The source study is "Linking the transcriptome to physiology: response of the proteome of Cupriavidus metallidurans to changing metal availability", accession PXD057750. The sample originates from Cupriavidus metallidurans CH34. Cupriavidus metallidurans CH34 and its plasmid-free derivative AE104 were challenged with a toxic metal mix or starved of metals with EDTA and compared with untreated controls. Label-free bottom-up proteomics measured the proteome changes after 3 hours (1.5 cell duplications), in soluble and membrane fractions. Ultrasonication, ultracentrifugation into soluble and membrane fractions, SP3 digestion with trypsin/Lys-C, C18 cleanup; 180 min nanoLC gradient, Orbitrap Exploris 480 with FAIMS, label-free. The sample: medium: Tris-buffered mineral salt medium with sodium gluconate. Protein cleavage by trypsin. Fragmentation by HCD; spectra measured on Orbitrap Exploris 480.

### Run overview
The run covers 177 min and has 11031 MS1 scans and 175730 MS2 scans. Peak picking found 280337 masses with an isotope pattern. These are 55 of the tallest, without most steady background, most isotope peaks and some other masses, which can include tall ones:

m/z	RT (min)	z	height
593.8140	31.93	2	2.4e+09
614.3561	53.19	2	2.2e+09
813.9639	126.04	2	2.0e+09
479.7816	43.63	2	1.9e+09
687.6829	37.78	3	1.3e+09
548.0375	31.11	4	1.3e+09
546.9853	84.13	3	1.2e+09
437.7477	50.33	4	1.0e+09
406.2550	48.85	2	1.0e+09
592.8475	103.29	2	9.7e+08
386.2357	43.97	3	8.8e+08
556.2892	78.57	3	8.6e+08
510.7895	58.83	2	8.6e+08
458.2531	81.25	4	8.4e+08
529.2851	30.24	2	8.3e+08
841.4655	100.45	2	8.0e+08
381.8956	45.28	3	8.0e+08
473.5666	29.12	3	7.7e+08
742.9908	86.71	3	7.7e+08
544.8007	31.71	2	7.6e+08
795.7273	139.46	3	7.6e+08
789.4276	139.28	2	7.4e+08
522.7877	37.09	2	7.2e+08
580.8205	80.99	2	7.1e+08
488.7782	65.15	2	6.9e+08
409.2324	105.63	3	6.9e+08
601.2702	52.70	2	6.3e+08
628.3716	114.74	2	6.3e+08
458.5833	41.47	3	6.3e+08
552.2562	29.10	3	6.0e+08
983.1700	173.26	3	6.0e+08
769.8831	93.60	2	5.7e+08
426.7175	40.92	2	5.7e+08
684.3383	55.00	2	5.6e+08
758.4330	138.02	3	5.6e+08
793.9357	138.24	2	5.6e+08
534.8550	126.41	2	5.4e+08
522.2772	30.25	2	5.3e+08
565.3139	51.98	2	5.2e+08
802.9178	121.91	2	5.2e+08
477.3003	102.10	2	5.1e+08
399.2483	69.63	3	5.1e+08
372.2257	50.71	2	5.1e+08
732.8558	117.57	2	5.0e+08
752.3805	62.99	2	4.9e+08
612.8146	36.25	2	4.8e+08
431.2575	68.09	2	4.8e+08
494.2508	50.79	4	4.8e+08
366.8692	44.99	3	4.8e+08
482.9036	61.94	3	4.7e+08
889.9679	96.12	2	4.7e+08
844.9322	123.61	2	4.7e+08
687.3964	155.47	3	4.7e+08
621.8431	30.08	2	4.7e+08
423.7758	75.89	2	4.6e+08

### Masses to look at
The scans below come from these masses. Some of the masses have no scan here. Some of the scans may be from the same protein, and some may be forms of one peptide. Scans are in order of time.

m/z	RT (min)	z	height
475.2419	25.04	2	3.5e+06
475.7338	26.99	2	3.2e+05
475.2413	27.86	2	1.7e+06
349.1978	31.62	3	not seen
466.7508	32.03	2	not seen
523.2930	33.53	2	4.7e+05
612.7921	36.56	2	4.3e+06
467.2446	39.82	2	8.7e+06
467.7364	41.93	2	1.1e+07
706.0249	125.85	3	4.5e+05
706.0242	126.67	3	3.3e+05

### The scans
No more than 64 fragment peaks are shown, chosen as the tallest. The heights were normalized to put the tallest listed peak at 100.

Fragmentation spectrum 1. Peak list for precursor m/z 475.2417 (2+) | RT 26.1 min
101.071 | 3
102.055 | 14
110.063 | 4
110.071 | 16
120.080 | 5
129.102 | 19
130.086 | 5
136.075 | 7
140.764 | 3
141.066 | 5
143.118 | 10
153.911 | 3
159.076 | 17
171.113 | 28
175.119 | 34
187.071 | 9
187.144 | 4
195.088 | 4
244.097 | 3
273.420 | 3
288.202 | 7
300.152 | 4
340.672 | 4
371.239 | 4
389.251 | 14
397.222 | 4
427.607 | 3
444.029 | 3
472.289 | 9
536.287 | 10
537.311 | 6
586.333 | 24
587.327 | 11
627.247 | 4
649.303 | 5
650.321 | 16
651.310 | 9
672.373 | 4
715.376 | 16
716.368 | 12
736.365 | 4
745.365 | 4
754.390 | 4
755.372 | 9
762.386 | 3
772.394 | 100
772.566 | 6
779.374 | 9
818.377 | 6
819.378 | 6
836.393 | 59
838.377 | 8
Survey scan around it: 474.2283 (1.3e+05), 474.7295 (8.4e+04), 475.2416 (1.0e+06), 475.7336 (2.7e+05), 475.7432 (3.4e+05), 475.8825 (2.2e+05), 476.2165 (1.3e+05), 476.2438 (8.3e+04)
Interpretation: IGENM(ox)TIR
Estimated probability: 0.99
Source protein: Elongation factor Ts (tsf, Q1LNF7)
Labelled peaks:
101.071 | 3 (unknown)
102.055 | 14 (Imm-E)
110.063 | 4 (unknown)
110.071 | 16 (unknown)
120.080 | 5 (unknown)
129.102 | 19 (unknown)
130.086 | 5 (unknown)
136.075 | 7 (unknown)
140.764 | 3 (unknown)
141.066 | 5 (unknown)
143.118 | 10 (a_2)
153.911 | 3 (unknown)
159.076 | 17 (unknown)
171.113 | 28 (b_2)
175.119 | 34 (y_1)
187.071 | 9 (unknown)
187.144 | 4 (unknown)
195.088 | 4 (unknown)
244.097 | 3 (unknown)
273.420 | 3 (unknown)
288.202 | 7 (y_2)
300.152 | 4 (b_3)
340.672 | 4 (unknown)
371.239 | 4 (y_3-H2O)
389.251 | 14 (y_3)
397.222 | 4 (unknown)
427.607 | 3 (unknown)
444.029 | 3 (unknown)
472.289 | 9 (y_4-CH4SO)
536.287 | 10 (y_4)
537.311 | 6 (unknown)
586.333 | 24 (y_5-CH4SO)
587.327 | 11 (unknown)
627.247 | 4 (unknown)
649.303 | 5 (unknown)
650.321 | 16 (y_5)
651.310 | 9 (unknown)
672.373 | 4 (unknown)
715.376 | 16 (y_6-CH4SO)
716.368 | 12 (unknown)
736.365 | 4 (unknown)
745.365 | 4 (unknown)
754.390 | 4 (unknown)
755.372 | 9 (unknown)
762.386 | 3 (unknown)
772.394 | 100 (y_7-CH4SO)
772.566 | 6 (unknown)
779.374 | 9 (y_6)
818.377 | 6 (y_7-H2O)
819.378 | 6 (y_7-H2O isotope)
836.393 | 59 (y_7)
838.377 | 8 (unknown)

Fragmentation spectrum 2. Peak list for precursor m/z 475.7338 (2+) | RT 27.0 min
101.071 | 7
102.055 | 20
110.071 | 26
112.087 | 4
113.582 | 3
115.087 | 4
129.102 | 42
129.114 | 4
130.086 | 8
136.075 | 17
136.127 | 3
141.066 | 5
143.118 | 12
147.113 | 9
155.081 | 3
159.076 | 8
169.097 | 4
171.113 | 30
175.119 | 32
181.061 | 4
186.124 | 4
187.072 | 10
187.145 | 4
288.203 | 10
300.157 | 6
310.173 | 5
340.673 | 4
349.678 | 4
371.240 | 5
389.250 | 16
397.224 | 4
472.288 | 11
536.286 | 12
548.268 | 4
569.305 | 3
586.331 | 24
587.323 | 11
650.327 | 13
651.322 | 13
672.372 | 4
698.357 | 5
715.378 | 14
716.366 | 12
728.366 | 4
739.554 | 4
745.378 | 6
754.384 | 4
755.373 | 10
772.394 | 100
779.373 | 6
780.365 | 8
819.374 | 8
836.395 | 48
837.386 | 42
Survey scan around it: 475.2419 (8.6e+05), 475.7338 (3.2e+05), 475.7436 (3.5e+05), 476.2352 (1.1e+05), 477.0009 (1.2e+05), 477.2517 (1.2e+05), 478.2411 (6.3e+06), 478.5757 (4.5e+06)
Against scan 1, this peptide measures about 0.98 Da heavier. Shared peaks include that scan's b_2, b_3, y_1, y_2, y_3 and y_4. Moved by the same mass: that scan's y_6 to 780.365, y_7 to 837.386.
Interpretation: IGEN(deam)M(ox)TIR
Estimated probability: 0.98
Source protein: Elongation factor Ts (tsf, Q1LNF7)
Labelled peaks:
101.071 | 7 (unknown)
102.055 | 20 (Imm-E)
110.071 | 26 (unknown)
112.087 | 4 (Imm-R-NH3)
113.582 | 3 (unknown)
115.087 | 4 (unknown)
129.102 | 42 (unknown)
129.114 | 4 (Imm-R)
130.086 | 8 (unknown)
136.075 | 17 (unknown)
136.127 | 3 (unknown)
141.066 | 5 (unknown)
143.118 | 12 (a_2)
147.113 | 9 (unknown)
155.081 | 3 (unknown)
159.076 | 8 (unknown)
169.097 | 4 (unknown)
171.113 | 30 (b_2)
175.119 | 32 (y_1)
181.061 | 4 (unknown)
186.124 | 4 (unknown)
187.072 | 10 (unknown)
187.145 | 4 (unknown)
288.203 | 10 (y_2)
300.157 | 6 (b_3)
310.173 | 5 (unknown)
340.673 | 4 (unknown)
349.678 | 4 (unknown)
371.240 | 5 (y_3-H2O)
389.250 | 16 (y_3)
397.224 | 4 (unknown)
472.288 | 11 (y_4-CH4SO)
536.286 | 12 (y_4)
548.268 | 4 (unknown)
569.305 | 3 (unknown)
586.331 | 24 (unknown)
587.323 | 11 (unknown)
650.327 | 13 (unknown)
651.322 | 13 (y_5)
672.372 | 4 (unknown)
698.357 | 5 (unknown)
715.378 | 14 (unknown)
716.366 | 12 (unknown)
728.366 | 4 (unknown)
739.554 | 4 (unknown)
745.378 | 6 (unknown)
754.384 | 4 (unknown)
755.373 | 10 (unknown)
772.394 | 100 (unknown)
779.373 | 6 (unknown)
780.365 | 8 (y_6)
819.374 | 8 (y_7-H2O)
836.395 | 48 (unknown)
837.386 | 42 (y_7)

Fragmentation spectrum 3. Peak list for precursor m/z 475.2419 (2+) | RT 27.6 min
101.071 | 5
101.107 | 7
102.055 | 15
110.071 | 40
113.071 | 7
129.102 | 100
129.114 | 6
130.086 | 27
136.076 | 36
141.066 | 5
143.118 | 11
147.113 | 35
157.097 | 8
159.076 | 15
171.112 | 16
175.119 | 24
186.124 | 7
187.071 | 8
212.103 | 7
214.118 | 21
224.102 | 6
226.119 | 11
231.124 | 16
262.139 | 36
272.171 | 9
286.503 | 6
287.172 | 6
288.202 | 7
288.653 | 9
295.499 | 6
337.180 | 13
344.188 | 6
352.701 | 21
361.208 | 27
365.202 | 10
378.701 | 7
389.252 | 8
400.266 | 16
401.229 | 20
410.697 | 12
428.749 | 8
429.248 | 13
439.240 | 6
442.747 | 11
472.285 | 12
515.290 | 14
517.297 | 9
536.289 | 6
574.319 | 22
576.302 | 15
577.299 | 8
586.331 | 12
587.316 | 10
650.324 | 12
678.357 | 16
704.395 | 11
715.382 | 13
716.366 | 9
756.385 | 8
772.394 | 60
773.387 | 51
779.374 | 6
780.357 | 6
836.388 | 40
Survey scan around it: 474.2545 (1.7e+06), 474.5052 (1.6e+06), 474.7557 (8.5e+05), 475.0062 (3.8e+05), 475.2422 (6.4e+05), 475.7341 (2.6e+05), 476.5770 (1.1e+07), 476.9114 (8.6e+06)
The same precursor as scan 1, but 2 min later. The peaks in common include scan 1's b_2, y_1, y_2, y_3, y_4, y_5, y_6 and y_7.
Interpretation: IGENM(ox)TIR
Estimated probability: 0.90
Source protein: Elongation factor Ts (tsf, Q1LNF7)
Labelled peaks:
101.071 | 5 (unknown)
101.107 | 7 (unknown)
102.055 | 15 (Imm-E)
110.071 | 40 (unknown)
113.071 | 7 (unknown)
129.102 | 100 (unknown)
129.114 | 6 (Imm-R)
130.086 | 27 (unknown)
136.076 | 36 (unknown)
141.066 | 5 (unknown)
143.118 | 11 (a_2)
147.113 | 35 (unknown)
157.097 | 8 (unknown)
159.076 | 15 (unknown)
171.112 | 16 (b_2)
175.119 | 24 (y_1)
186.124 | 7 (unknown)
187.071 | 8 (unknown)
212.103 | 7 (unknown)
214.118 | 21 (unknown)
224.102 | 6 (unknown)
226.119 | 11 (unknown)
231.124 | 16 (unknown)
262.139 | 36 (unknown)
272.171 | 9 (unknown)
286.503 | 6 (unknown)
287.172 | 6 (unknown)
288.202 | 7 (y_2)
288.653 | 9 (unknown)
295.499 | 6 (unknown)
337.180 | 13 (unknown)
344.188 | 6 (unknown)
352.701 | 21 (unknown)
361.208 | 27 (unknown)
365.202 | 10 (unknown)
378.701 | 7 (unknown)
389.252 | 8 (y_3)
400.266 | 16 (unknown)
401.229 | 20 (unknown)
410.697 | 12 (unknown)
428.749 | 8 (unknown)
429.248 | 13 (unknown)
439.240 | 6 (unknown)
442.747 | 11 (unknown)
472.285 | 12 (y_4-CH4SO)
515.290 | 14 (unknown)
517.297 | 9 (unknown)
536.289 | 6 (y_4)
574.319 | 22 (unknown)
576.302 | 15 (unknown)
577.299 | 8 (unknown)
586.331 | 12 (y_5-CH4SO)
587.316 | 10 (unknown)
650.324 | 12 (y_5)
678.357 | 16 (unknown)
704.395 | 11 (unknown)
715.382 | 13 (unknown)
716.366 | 9 (unknown)
756.385 | 8 (unknown)
772.394 | 60 (y_7-CH4SO)
773.387 | 51 (unknown)
779.374 | 6 (y_6)
780.357 | 6 (unknown)
836.388 | 40 (y_7)

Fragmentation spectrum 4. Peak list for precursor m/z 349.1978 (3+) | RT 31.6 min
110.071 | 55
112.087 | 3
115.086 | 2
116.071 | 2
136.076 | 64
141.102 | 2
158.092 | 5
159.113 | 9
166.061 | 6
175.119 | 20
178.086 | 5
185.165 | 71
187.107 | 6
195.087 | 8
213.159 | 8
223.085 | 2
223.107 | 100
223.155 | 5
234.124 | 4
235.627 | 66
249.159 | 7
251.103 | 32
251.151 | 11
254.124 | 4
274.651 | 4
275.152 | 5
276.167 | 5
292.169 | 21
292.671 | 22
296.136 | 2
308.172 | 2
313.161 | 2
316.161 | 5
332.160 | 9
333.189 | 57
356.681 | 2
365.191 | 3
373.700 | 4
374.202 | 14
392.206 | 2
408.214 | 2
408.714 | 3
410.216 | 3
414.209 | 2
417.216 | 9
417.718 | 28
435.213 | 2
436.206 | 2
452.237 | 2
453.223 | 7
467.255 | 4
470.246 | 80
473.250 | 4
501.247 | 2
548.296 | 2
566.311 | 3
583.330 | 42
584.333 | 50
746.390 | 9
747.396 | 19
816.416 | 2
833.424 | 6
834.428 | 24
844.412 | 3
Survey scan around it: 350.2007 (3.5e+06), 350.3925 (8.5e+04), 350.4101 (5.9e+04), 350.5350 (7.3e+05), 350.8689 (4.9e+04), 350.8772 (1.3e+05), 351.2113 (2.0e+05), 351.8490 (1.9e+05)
Interpretation: LVSYLHGTR
Estimated probability: 0.99
Source protein: Elongation factor Ts (tsf, Q1LNF7)
Labelled peaks:
110.071 | 55 (Imm-H)
112.087 | 3 (Imm-R-NH3)
115.086 | 2 (unknown)
116.071 | 2 (unknown)
136.076 | 64 (Imm-Y)
141.102 | 2 (unknown)
158.092 | 5 (y_1-NH3)
159.113 | 9 (int. VS-CO)
166.061 | 6 (unknown)
175.119 | 20 (y_1)
178.086 | 5 (unknown)
185.165 | 71 (a_2)
187.107 | 6 (int. VS)
195.087 | 8 (int. HG)
213.159 | 8 (b_2)
223.085 | 2 (unknown)
223.107 | 100 (int. SY-CO)
223.155 | 5 (int. LH-CO)
234.124 | 4 (unknown)
235.627 | 66 (y_4++)
249.159 | 7 (unknown)
251.103 | 32 (int. SY)
251.151 | 11 (int. LH)
254.124 | 4 (unknown)
274.651 | 4 (unknown)
275.152 | 5 (unknown)
276.167 | 5 (y_2)
292.169 | 21 (y_5++)
292.671 | 22 (unknown)
296.136 | 2 (int. HGT)
308.172 | 2 (int. LHG)
313.161 | 2 (unknown)
316.161 | 5 (y_3-NH3)
332.160 | 9 (unknown)
333.189 | 57 (y_3)
356.681 | 2 (unknown)
365.191 | 3 (y_6-NH3++)
373.700 | 4 (y_6++)
374.202 | 14 (unknown)
392.206 | 2 (unknown)
408.214 | 2 (y_7-H2O++)
408.714 | 3 (unknown)
410.216 | 3 (unknown)
414.209 | 2 (unknown)
417.216 | 9 (y_7++)
417.718 | 28 (unknown)
435.213 | 2 (unknown)
436.206 | 2 (unknown)
452.237 | 2 (y_4-H2O)
453.223 | 7 (y_4-NH3)
467.255 | 4 (unknown)
470.246 | 80 (y_4)
473.250 | 4 (unknown)
501.247 | 2 (int. SYLH)
548.296 | 2 (unknown)
566.311 | 3 (unknown)
583.330 | 42 (y_5)
584.333 | 50 (unknown)
746.390 | 9 (y_6)
747.396 | 19 (unknown)
816.416 | 2 (unknown)
833.424 | 6 (y_7)
834.428 | 24 (unknown)
844.412 | 3 (unknown)

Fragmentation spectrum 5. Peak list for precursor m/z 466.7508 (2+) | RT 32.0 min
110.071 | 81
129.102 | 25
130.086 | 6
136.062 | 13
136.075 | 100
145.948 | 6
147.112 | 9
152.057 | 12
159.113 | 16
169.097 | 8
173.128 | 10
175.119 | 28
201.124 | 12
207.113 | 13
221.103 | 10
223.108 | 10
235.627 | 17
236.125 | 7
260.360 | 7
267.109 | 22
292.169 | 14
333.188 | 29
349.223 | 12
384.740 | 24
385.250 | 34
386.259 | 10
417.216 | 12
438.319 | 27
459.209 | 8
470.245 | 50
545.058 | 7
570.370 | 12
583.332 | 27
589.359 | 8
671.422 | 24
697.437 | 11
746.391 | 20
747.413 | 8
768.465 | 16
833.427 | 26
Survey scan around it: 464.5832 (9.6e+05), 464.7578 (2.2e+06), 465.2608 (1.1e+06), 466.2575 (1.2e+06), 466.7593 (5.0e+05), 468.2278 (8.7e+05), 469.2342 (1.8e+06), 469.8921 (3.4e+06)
Against scan 4, this peptide measures about 113.08 Da lighter. Recurring here: scan 4's y_3, y_4, y_4++, y_5, y_5++, y_6, y_7 and y_7++.
Interpretation: VSYLHGTR
Estimated probability: 0.99
Source protein: Elongation factor Ts (tsf, Q1LNF7)
Labelled peaks:
110.071 | 81 (Imm-H)
129.102 | 25 (unknown)
130.086 | 6 (unknown)
136.062 | 13 (unknown)
136.075 | 100 (Imm-Y)
145.948 | 6 (unknown)
147.112 | 9 (unknown)
152.057 | 12 (unknown)
159.113 | 16 (a_2)
169.097 | 8 (b_2-H2O)
173.128 | 10 (unknown)
175.119 | 28 (y_1)
201.124 | 12 (unknown)
207.113 | 13 (unknown)
221.103 | 10 (unknown)
223.108 | 10 (unknown)
235.627 | 17 (y_4++)
236.125 | 7 (unknown)
260.360 | 7 (unknown)
267.109 | 22 (unknown)
292.169 | 14 (y_5++)
333.188 | 29 (y_3)
349.223 | 12 (unknown)
384.740 | 24 (unknown)
385.250 | 34 (unknown)
386.259 | 10 (unknown)
417.216 | 12 (y_7++)
438.319 | 27 (unknown)
459.209 | 8 (unknown)
470.245 | 50 (y_4)
545.058 | 7 (unknown)
570.370 | 12 (unknown)
583.332 | 27 (y_5)
589.359 | 8 (unknown)
671.422 | 24 (unknown)
697.437 | 11 (unknown)
746.391 | 20 (y_6)
747.413 | 8 (unknown)
768.465 | 16 (unknown)
833.427 | 26 (y_7)

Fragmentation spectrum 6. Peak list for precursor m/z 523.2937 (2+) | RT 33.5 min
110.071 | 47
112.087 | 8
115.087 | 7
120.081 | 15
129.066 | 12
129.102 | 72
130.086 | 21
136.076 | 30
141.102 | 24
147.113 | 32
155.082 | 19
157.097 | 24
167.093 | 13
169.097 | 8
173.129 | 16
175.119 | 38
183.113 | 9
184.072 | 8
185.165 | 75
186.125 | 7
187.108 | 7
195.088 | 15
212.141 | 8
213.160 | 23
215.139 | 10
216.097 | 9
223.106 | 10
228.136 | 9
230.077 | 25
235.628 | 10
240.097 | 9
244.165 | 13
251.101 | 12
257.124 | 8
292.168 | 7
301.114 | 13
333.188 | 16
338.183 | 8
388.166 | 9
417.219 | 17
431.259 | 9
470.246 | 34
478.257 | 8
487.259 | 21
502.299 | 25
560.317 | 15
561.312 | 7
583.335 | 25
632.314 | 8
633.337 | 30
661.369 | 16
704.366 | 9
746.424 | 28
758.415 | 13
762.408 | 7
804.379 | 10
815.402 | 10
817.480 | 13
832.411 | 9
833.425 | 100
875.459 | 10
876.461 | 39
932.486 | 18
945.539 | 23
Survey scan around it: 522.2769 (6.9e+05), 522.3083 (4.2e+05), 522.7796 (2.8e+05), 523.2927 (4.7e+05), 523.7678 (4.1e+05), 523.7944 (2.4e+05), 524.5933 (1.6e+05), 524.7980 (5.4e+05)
Same neutral mass as scan 4, in a different charge state, but 2 min later. The peaks in common include that scan's y_1, y_3, y_4, y_4++, y_5, y_5++, y_7 and y_7++.
Interpretation: LVSYLHGTR
Estimated probability: 0.98
Source protein: Elongation factor Ts (tsf, Q1LNF7)
Labelled peaks:
110.071 | 47 (Imm-H)
112.087 | 8 (Imm-R-NH3)
115.087 | 7 (unknown)
120.081 | 15 (unknown)
129.066 | 12 (unknown)
129.102 | 72 (unknown)
130.086 | 21 (unknown)
136.076 | 30 (Imm-Y)
141.102 | 24 (unknown)
147.113 | 32 (unknown)
155.082 | 19 (unknown)
157.097 | 24 (unknown)
167.093 | 13 (unknown)
169.097 | 8 (unknown)
173.129 | 16 (unknown)
175.119 | 38 (y_1)
183.113 | 9 (unknown)
184.072 | 8 (unknown)
185.165 | 75 (a_2)
186.125 | 7 (unknown)
187.108 | 7 (unknown)
195.088 | 15 (unknown)
212.141 | 8 (unknown)
213.160 | 23 (b_2)
215.139 | 10 (unknown)
216.097 | 9 (unknown)
223.106 | 10 (unknown)
228.136 | 9 (unknown)
230.077 | 25 (unknown)
235.628 | 10 (y_4++)
240.097 | 9 (unknown)
244.165 | 13 (unknown)
251.101 | 12 (unknown)
257.124 | 8 (unknown)
292.168 | 7 (y_5++)
301.114 | 13 (unknown)
333.188 | 16 (y_3)
338.183 | 8 (unknown)
388.166 | 9 (unknown)
417.219 | 17 (y_7++)
431.259 | 9 (unknown)
470.246 | 34 (y_4)
478.257 | 8 (unknown)
487.259 | 21 (unknown)
502.299 | 25 (unknown)
560.317 | 15 (unknown)
561.312 | 7 (unknown)
583.335 | 25 (y_5)
632.314 | 8 (unknown)
633.337 | 30 (unknown)
661.369 | 16 (unknown)
704.366 | 9 (unknown)
746.424 | 28 (unknown)
758.415 | 13 (unknown)
762.408 | 7 (unknown)
804.379 | 10 (unknown)
815.402 | 10 (unknown)
817.480 | 13 (unknown)
832.411 | 9 (unknown)
833.425 | 100 (y_7)
875.459 | 10 (unknown)
876.461 | 39 (unknown)
932.486 | 18 (y_8)
945.539 | 23 (unknown)

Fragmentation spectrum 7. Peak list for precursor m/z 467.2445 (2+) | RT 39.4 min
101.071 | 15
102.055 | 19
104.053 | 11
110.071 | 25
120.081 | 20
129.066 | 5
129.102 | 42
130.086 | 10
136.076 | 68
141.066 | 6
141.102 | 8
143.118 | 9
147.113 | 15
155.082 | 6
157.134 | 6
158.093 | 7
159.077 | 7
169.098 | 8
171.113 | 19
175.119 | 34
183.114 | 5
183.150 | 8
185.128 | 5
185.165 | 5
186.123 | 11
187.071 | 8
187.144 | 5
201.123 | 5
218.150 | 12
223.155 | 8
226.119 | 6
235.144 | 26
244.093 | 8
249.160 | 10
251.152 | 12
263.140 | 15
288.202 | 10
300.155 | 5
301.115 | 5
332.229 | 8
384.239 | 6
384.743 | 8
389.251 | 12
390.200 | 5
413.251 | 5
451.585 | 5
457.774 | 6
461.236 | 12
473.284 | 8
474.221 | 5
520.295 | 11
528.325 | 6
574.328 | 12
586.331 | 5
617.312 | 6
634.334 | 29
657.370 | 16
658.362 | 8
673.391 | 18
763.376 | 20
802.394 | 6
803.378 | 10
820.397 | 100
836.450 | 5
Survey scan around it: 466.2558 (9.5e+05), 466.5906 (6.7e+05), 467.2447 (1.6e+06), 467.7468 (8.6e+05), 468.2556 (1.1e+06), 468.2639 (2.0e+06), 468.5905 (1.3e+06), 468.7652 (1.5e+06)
Relative to scan 1, this peptide measures about 15.99 Da lighter. Recurring here: that scan's b_2, b_3, y_1, y_2 and y_3. Moved by the same mass: that scan's y_4 to 520.295, y_5 to 634.334, y_6 to 763.376, y_7 to 820.397.
Interpretation: IGENMTIR
Estimated probability: 0.99
Source protein: Elongation factor Ts (tsf, Q1LNF7)
Labelled peaks:
101.071 | 15 (unknown)
102.055 | 19 (Imm-E)
104.053 | 11 (Imm-M)
110.071 | 25 (unknown)
120.081 | 20 (unknown)
129.066 | 5 (unknown)
129.102 | 42 (unknown)
130.086 | 10 (unknown)
136.076 | 68 (unknown)
141.066 | 6 (unknown)
141.102 | 8 (unknown)
143.118 | 9 (a_2)
147.113 | 15 (unknown)
155.082 | 6 (unknown)
157.134 | 6 (unknown)
158.093 | 7 (y_1-NH3)
159.077 | 7 (unknown)
169.098 | 8 (unknown)
171.113 | 19 (b_2)
175.119 | 34 (y_1)
183.114 | 5 (unknown)
183.150 | 8 (unknown)
185.128 | 5 (unknown)
185.165 | 5 (unknown)
186.123 | 11 (unknown)
187.071 | 8 (unknown)
187.144 | 5 (unknown)
201.123 | 5 (unknown)
218.150 | 12 (unknown)
223.155 | 8 (unknown)
226.119 | 6 (unknown)
235.144 | 26 (unknown)
244.093 | 8 (unknown)
249.160 | 10 (unknown)
251.152 | 12 (unknown)
263.140 | 15 (unknown)
288.202 | 10 (y_2)
300.155 | 5 (b_3)
301.115 | 5 (int. GEN)
332.229 | 8 (unknown)
384.239 | 6 (unknown)
384.743 | 8 (unknown)
389.251 | 12 (y_3)
390.200 | 5 (unknown)
413.251 | 5 (unknown)
451.585 | 5 (unknown)
457.774 | 6 (unknown)
461.236 | 12 (unknown)
473.284 | 8 (unknown)
474.221 | 5 (unknown)
520.295 | 11 (y_4)
528.325 | 6 (unknown)
574.328 | 12 (unknown)
586.331 | 5 (unknown)
617.312 | 6 (y_5-NH3)
634.334 | 29 (y_5)
657.370 | 16 (unknown)
658.362 | 8 (unknown)
673.391 | 18 (unknown)
763.376 | 20 (y_6)
802.394 | 6 (y_7-H2O)
803.378 | 10 (y_7-NH3)
820.397 | 100 (y_7)
836.450 | 5 (unknown)

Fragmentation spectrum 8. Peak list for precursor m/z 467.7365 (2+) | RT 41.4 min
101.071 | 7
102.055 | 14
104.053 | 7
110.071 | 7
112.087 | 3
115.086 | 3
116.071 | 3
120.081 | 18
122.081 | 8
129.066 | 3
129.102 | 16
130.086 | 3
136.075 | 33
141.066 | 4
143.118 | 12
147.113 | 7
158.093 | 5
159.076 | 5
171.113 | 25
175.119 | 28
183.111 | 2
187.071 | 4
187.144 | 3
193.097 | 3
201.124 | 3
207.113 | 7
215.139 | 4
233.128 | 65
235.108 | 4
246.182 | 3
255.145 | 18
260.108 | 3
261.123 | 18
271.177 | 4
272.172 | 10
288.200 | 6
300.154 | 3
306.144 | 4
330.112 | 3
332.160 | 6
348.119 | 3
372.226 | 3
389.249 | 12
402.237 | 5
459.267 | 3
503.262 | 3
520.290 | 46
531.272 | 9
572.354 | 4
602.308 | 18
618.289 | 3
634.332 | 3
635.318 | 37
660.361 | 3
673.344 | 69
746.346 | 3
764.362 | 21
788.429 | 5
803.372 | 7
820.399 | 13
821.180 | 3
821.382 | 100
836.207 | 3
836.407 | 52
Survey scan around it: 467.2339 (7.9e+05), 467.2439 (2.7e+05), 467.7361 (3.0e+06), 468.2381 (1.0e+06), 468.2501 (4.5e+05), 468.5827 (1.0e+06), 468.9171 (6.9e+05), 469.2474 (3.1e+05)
Compared with scan 7, this peptide measures about 0.98 Da heavier. Recurring here: that scan's b_2, b_3, y_1, y_2, y_3 and y_4. Moved by the same mass: scan 7's y_5 to 635.318, y_6 to 764.362, y_7 to 821.382.
Interpretation: IGEN(deam)MTIR
Estimated probability: 0.99
Source protein: Elongation factor Ts (tsf, Q1LNF7)
Labelled peaks:
101.071 | 7 (unknown)
102.055 | 14 (Imm-E)
104.053 | 7 (Imm-M)
110.071 | 7 (unknown)
112.087 | 3 (Imm-R-NH3)
115.086 | 3 (unknown)
116.071 | 3 (unknown)
120.081 | 18 (unknown)
122.081 | 8 (unknown)
129.066 | 3 (unknown)
129.102 | 16 (unknown)
130.086 | 3 (unknown)
136.075 | 33 (unknown)
141.066 | 4 (unknown)
143.118 | 12 (a_2)
147.113 | 7 (unknown)
158.093 | 5 (y_1-NH3)
159.076 | 5 (int. GE-CO)
171.113 | 25 (b_2)
175.119 | 28 (y_1)
183.111 | 2 (unknown)
187.071 | 4 (int. GE)
187.144 | 3 (int. TI-CO)
193.097 | 3 (unknown)
201.124 | 3 (unknown)
207.113 | 7 (unknown)
215.139 | 4 (int. TI)
233.128 | 65 (unknown)
235.108 | 4 (unknown)
246.182 | 3 (unknown)
255.145 | 18 (unknown)
260.108 | 3 (unknown)
261.123 | 18 (unknown)
271.177 | 4 (y_2-NH3)
272.172 | 10 (unknown)
288.200 | 6 (y_2)
300.154 | 3 (b_3)
306.144 | 4 (unknown)
330.112 | 3 (int. N(deam)MT-H2O)
332.160 | 6 (unknown)
348.119 | 3 (int. N(deam)MT)
372.226 | 3 (y_3-NH3)
389.249 | 12 (y_3)
402.237 | 5 (unknown)
459.267 | 3 (unknown)
503.262 | 3 (y_4-NH3)
520.290 | 46 (y_4)
531.272 | 9 (unknown)
572.354 | 4 (unknown)
602.308 | 18 (unknown)
618.289 | 3 (y_5-NH3)
634.332 | 3 (unknown)
635.318 | 37 (y_5)
660.361 | 3 (unknown)
673.344 | 69 (unknown)
746.346 | 3 (y_6-H2O)
764.362 | 21 (y_6)
788.429 | 5 (unknown)
803.372 | 7 (y_7-H2O)
820.399 | 13 (unknown)
821.180 | 3 (unknown)
821.382 | 100 (y_7)
836.207 | 3 (unknown)
836.407 | 52 (unknown)

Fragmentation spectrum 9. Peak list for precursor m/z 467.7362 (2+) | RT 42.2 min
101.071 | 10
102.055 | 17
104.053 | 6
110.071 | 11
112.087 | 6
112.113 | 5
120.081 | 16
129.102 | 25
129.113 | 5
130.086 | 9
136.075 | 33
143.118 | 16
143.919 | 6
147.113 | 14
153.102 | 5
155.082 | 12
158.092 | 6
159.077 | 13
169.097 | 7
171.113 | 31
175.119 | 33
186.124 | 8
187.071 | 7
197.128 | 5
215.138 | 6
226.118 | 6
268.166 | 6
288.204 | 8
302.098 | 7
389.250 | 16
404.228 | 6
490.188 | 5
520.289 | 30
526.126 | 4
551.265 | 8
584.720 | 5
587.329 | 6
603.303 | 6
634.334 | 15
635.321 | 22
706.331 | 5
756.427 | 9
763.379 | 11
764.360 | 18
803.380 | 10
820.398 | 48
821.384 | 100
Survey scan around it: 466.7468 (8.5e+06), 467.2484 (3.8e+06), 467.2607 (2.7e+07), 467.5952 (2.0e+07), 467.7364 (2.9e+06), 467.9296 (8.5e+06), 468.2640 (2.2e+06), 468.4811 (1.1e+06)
The same precursor as scan 8. The peaks in common include scan 8's b_2, y_1, y_2, y_3, y_4, y_5, y_6 and y_7.
Interpretation: IGEN(deam)MTIR
Estimated probability: 0.95
Source protein: Elongation factor Ts (tsf, Q1LNF7)
Labelled peaks:
101.071 | 10 (unknown)
102.055 | 17 (Imm-E)
104.053 | 6 (Imm-M)
110.071 | 11 (unknown)
112.087 | 6 (Imm-R-NH3)
112.113 | 5 (unknown)
120.081 | 16 (unknown)
129.102 | 25 (unknown)
129.113 | 5 (Imm-R)
130.086 | 9 (unknown)
136.075 | 33 (unknown)
143.118 | 16 (a_2)
143.919 | 6 (unknown)
147.113 | 14 (unknown)
153.102 | 5 (b_2-H2O)
155.082 | 12 (unknown)
158.092 | 6 (y_1-NH3)
159.077 | 13 (int. GE-CO)
169.097 | 7 (unknown)
171.113 | 31 (b_2)
175.119 | 33 (y_1)
186.124 | 8 (unknown)
187.071 | 7 (int. GE)
197.128 | 5 (int. TI-H2O)
215.138 | 6 (int. TI)
226.118 | 6 (unknown)
268.166 | 6 (unknown)
288.204 | 8 (y_2)
302.098 | 7 (int. GEN(deam))
389.250 | 16 (y_3)
404.228 | 6 (unknown)
490.188 | 5 (unknown)
520.289 | 30 (y_4)
526.126 | 4 (unknown)
551.265 | 8 (unknown)
584.720 | 5 (unknown)
587.329 | 6 (unknown)
603.303 | 6 (unknown)
634.334 | 15 (unknown)
635.321 | 22 (y_5)
706.331 | 5 (unknown)
756.427 | 9 (unknown)
763.379 | 11 (unknown)
764.360 | 18 (y_6)
803.380 | 10 (y_7-H2O)
820.398 | 48 (unknown)
821.384 | 100 (y_7)

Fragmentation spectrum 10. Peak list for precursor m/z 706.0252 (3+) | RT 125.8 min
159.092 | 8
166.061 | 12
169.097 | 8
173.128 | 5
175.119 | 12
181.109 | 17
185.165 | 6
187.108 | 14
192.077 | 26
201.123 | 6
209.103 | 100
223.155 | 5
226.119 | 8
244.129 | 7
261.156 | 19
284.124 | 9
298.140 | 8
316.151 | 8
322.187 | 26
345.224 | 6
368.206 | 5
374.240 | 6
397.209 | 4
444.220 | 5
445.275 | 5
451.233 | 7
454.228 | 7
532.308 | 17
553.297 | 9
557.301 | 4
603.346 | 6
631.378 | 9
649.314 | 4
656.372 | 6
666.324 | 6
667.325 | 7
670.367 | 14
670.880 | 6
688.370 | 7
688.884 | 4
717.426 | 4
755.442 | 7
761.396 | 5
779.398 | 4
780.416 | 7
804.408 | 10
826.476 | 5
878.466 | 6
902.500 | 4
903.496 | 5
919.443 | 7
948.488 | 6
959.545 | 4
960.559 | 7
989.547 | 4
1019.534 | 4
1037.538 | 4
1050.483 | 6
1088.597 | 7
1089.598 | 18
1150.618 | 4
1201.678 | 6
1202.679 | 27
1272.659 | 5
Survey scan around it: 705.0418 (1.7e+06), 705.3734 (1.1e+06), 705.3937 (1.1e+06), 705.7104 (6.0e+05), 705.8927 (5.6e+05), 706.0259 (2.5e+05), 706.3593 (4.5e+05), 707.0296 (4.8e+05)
Interpretation: PADVAVLSALEMDGSTVDAVR
Estimated probability: 0.90
Source protein: Elongation factor Ts (tsf, Q1LNF7)
Labelled peaks:
159.092 | 8 (unknown)
166.061 | 12 (unknown)
169.097 | 8 (b_2)
173.128 | 5 (unknown)
175.119 | 12 (y_1)
181.109 | 17 (unknown)
185.165 | 6 (unknown)
187.108 | 14 (unknown)
192.077 | 26 (unknown)
201.123 | 6 (unknown)
209.103 | 100 (unknown)
223.155 | 5 (unknown)
226.119 | 8 (unknown)
244.129 | 7 (unknown)
261.156 | 19 (unknown)
284.124 | 9 (b_3)
298.140 | 8 (unknown)
316.151 | 8 (unknown)
322.187 | 26 (unknown)
345.224 | 6 (y_3)
368.206 | 5 (unknown)
374.240 | 6 (unknown)
397.209 | 4 (unknown)
444.220 | 5 (unknown)
445.275 | 5 (unknown)
451.233 | 7 (unknown)
454.228 | 7 (b_5)
532.308 | 17 (unknown)
553.297 | 9 (b_6)
557.301 | 4 (unknown)
603.346 | 6 (unknown)
631.378 | 9 (unknown)
649.314 | 4 (unknown)
656.372 | 6 (unknown)
666.324 | 6 (unknown)
667.325 | 7 (unknown)
670.367 | 14 (unknown)
670.880 | 6 (unknown)
688.370 | 7 (unknown)
688.884 | 4 (unknown)
717.426 | 4 (unknown)
755.442 | 7 (unknown)
761.396 | 5 (unknown)
779.398 | 4 (unknown)
780.416 | 7 (unknown)
804.408 | 10 (unknown)
826.476 | 5 (unknown)
878.466 | 6 (unknown)
902.500 | 4 (unknown)
903.496 | 5 (unknown)
919.443 | 7 (y_9)
948.488 | 6 (unknown)
959.545 | 4 (unknown)
960.559 | 7 (unknown)
989.547 | 4 (unknown)
1019.534 | 4 (unknown)
1037.538 | 4 (unknown)
1050.483 | 6 (y_10)
1088.597 | 7 (unknown)
1089.598 | 18 (unknown)
1150.618 | 4 (unknown)
1201.678 | 6 (unknown)
1202.679 | 27 (unknown)
1272.659 | 5 (unknown)

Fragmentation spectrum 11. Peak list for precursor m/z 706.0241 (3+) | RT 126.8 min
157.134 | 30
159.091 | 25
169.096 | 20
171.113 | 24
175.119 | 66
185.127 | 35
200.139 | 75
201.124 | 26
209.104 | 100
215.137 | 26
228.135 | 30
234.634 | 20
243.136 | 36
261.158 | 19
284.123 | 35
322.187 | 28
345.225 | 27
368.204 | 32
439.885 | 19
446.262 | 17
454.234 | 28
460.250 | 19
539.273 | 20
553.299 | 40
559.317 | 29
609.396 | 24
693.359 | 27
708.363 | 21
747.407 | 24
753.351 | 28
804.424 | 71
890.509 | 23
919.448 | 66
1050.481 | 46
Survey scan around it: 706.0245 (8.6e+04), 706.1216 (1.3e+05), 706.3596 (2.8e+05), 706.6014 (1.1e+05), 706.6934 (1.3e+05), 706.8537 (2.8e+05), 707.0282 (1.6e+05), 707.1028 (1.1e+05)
The same precursor as scan 10. Recurring here: scan 10's b_2, b_3, b_5, b_6, y_1, y_3, y_9 and y_10.
Interpretation: PADVAVLSALEMDGSTVDAVR
Estimated probability: 0.99
Source protein: Elongation factor Ts (tsf, Q1LNF7)
Labelled peaks:
157.134 | 30 (int. AL-CO)
159.091 | 25 (unknown)
169.096 | 20 (b_2)
171.113 | 24 (int. VA)
175.119 | 66 (y_1)
185.127 | 35 (int. AL)
200.139 | 75 (unknown)
201.124 | 26 (int. LS)
209.104 | 100 (unknown)
215.137 | 26 (int. LE-CO)
228.135 | 30 (unknown)
234.634 | 20 (unknown)
243.136 | 36 (int. LE)
261.158 | 19 (unknown)
284.123 | 35 (b_3)
322.187 | 28 (unknown)
345.225 | 27 (y_3)
368.204 | 32 (unknown)
439.885 | 19 (unknown)
446.262 | 17 (unknown)
454.234 | 28 (b_5)
460.250 | 19 (y_4)
539.273 | 20 (unknown)
553.299 | 40 (b_6)
559.317 | 29 (y_5)
609.396 | 24 (unknown)
693.359 | 27 (unknown)
708.363 | 21 (unknown)
747.407 | 24 (y_7)
753.351 | 28 (unknown)
804.424 | 71 (y_8)
890.509 | 23 (unknown)
919.448 | 66 (y_9)
1050.481 | 46 (y_10)

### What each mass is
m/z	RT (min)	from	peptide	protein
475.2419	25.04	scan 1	IGENM(ox)TIR	tsf
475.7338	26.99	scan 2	IGEN(deam)M(ox)TIR	tsf
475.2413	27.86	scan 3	IGENM(ox)TIR	tsf
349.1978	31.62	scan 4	LVSYLHGTR	tsf
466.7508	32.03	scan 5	VSYLHGTR	tsf
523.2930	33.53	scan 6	LVSYLHGTR	tsf
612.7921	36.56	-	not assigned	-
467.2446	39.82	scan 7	IGENMTIR	tsf
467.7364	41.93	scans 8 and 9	IGEN(deam)MTIR	tsf
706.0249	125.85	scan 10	PADVAVLSALEMDGSTVDAVR	tsf
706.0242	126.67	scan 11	PADVAVLSALEMDGSTVDAVR	tsf

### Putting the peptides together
- Scans 1, 2, 3, 4, 5, 6, 7, 8, 9, 10 and 11: 4 peptides of Elongation factor Ts (tsf, Q1LNF7). These scans cover residues 105-125, 132-139 and 150-158 of its 292 residues.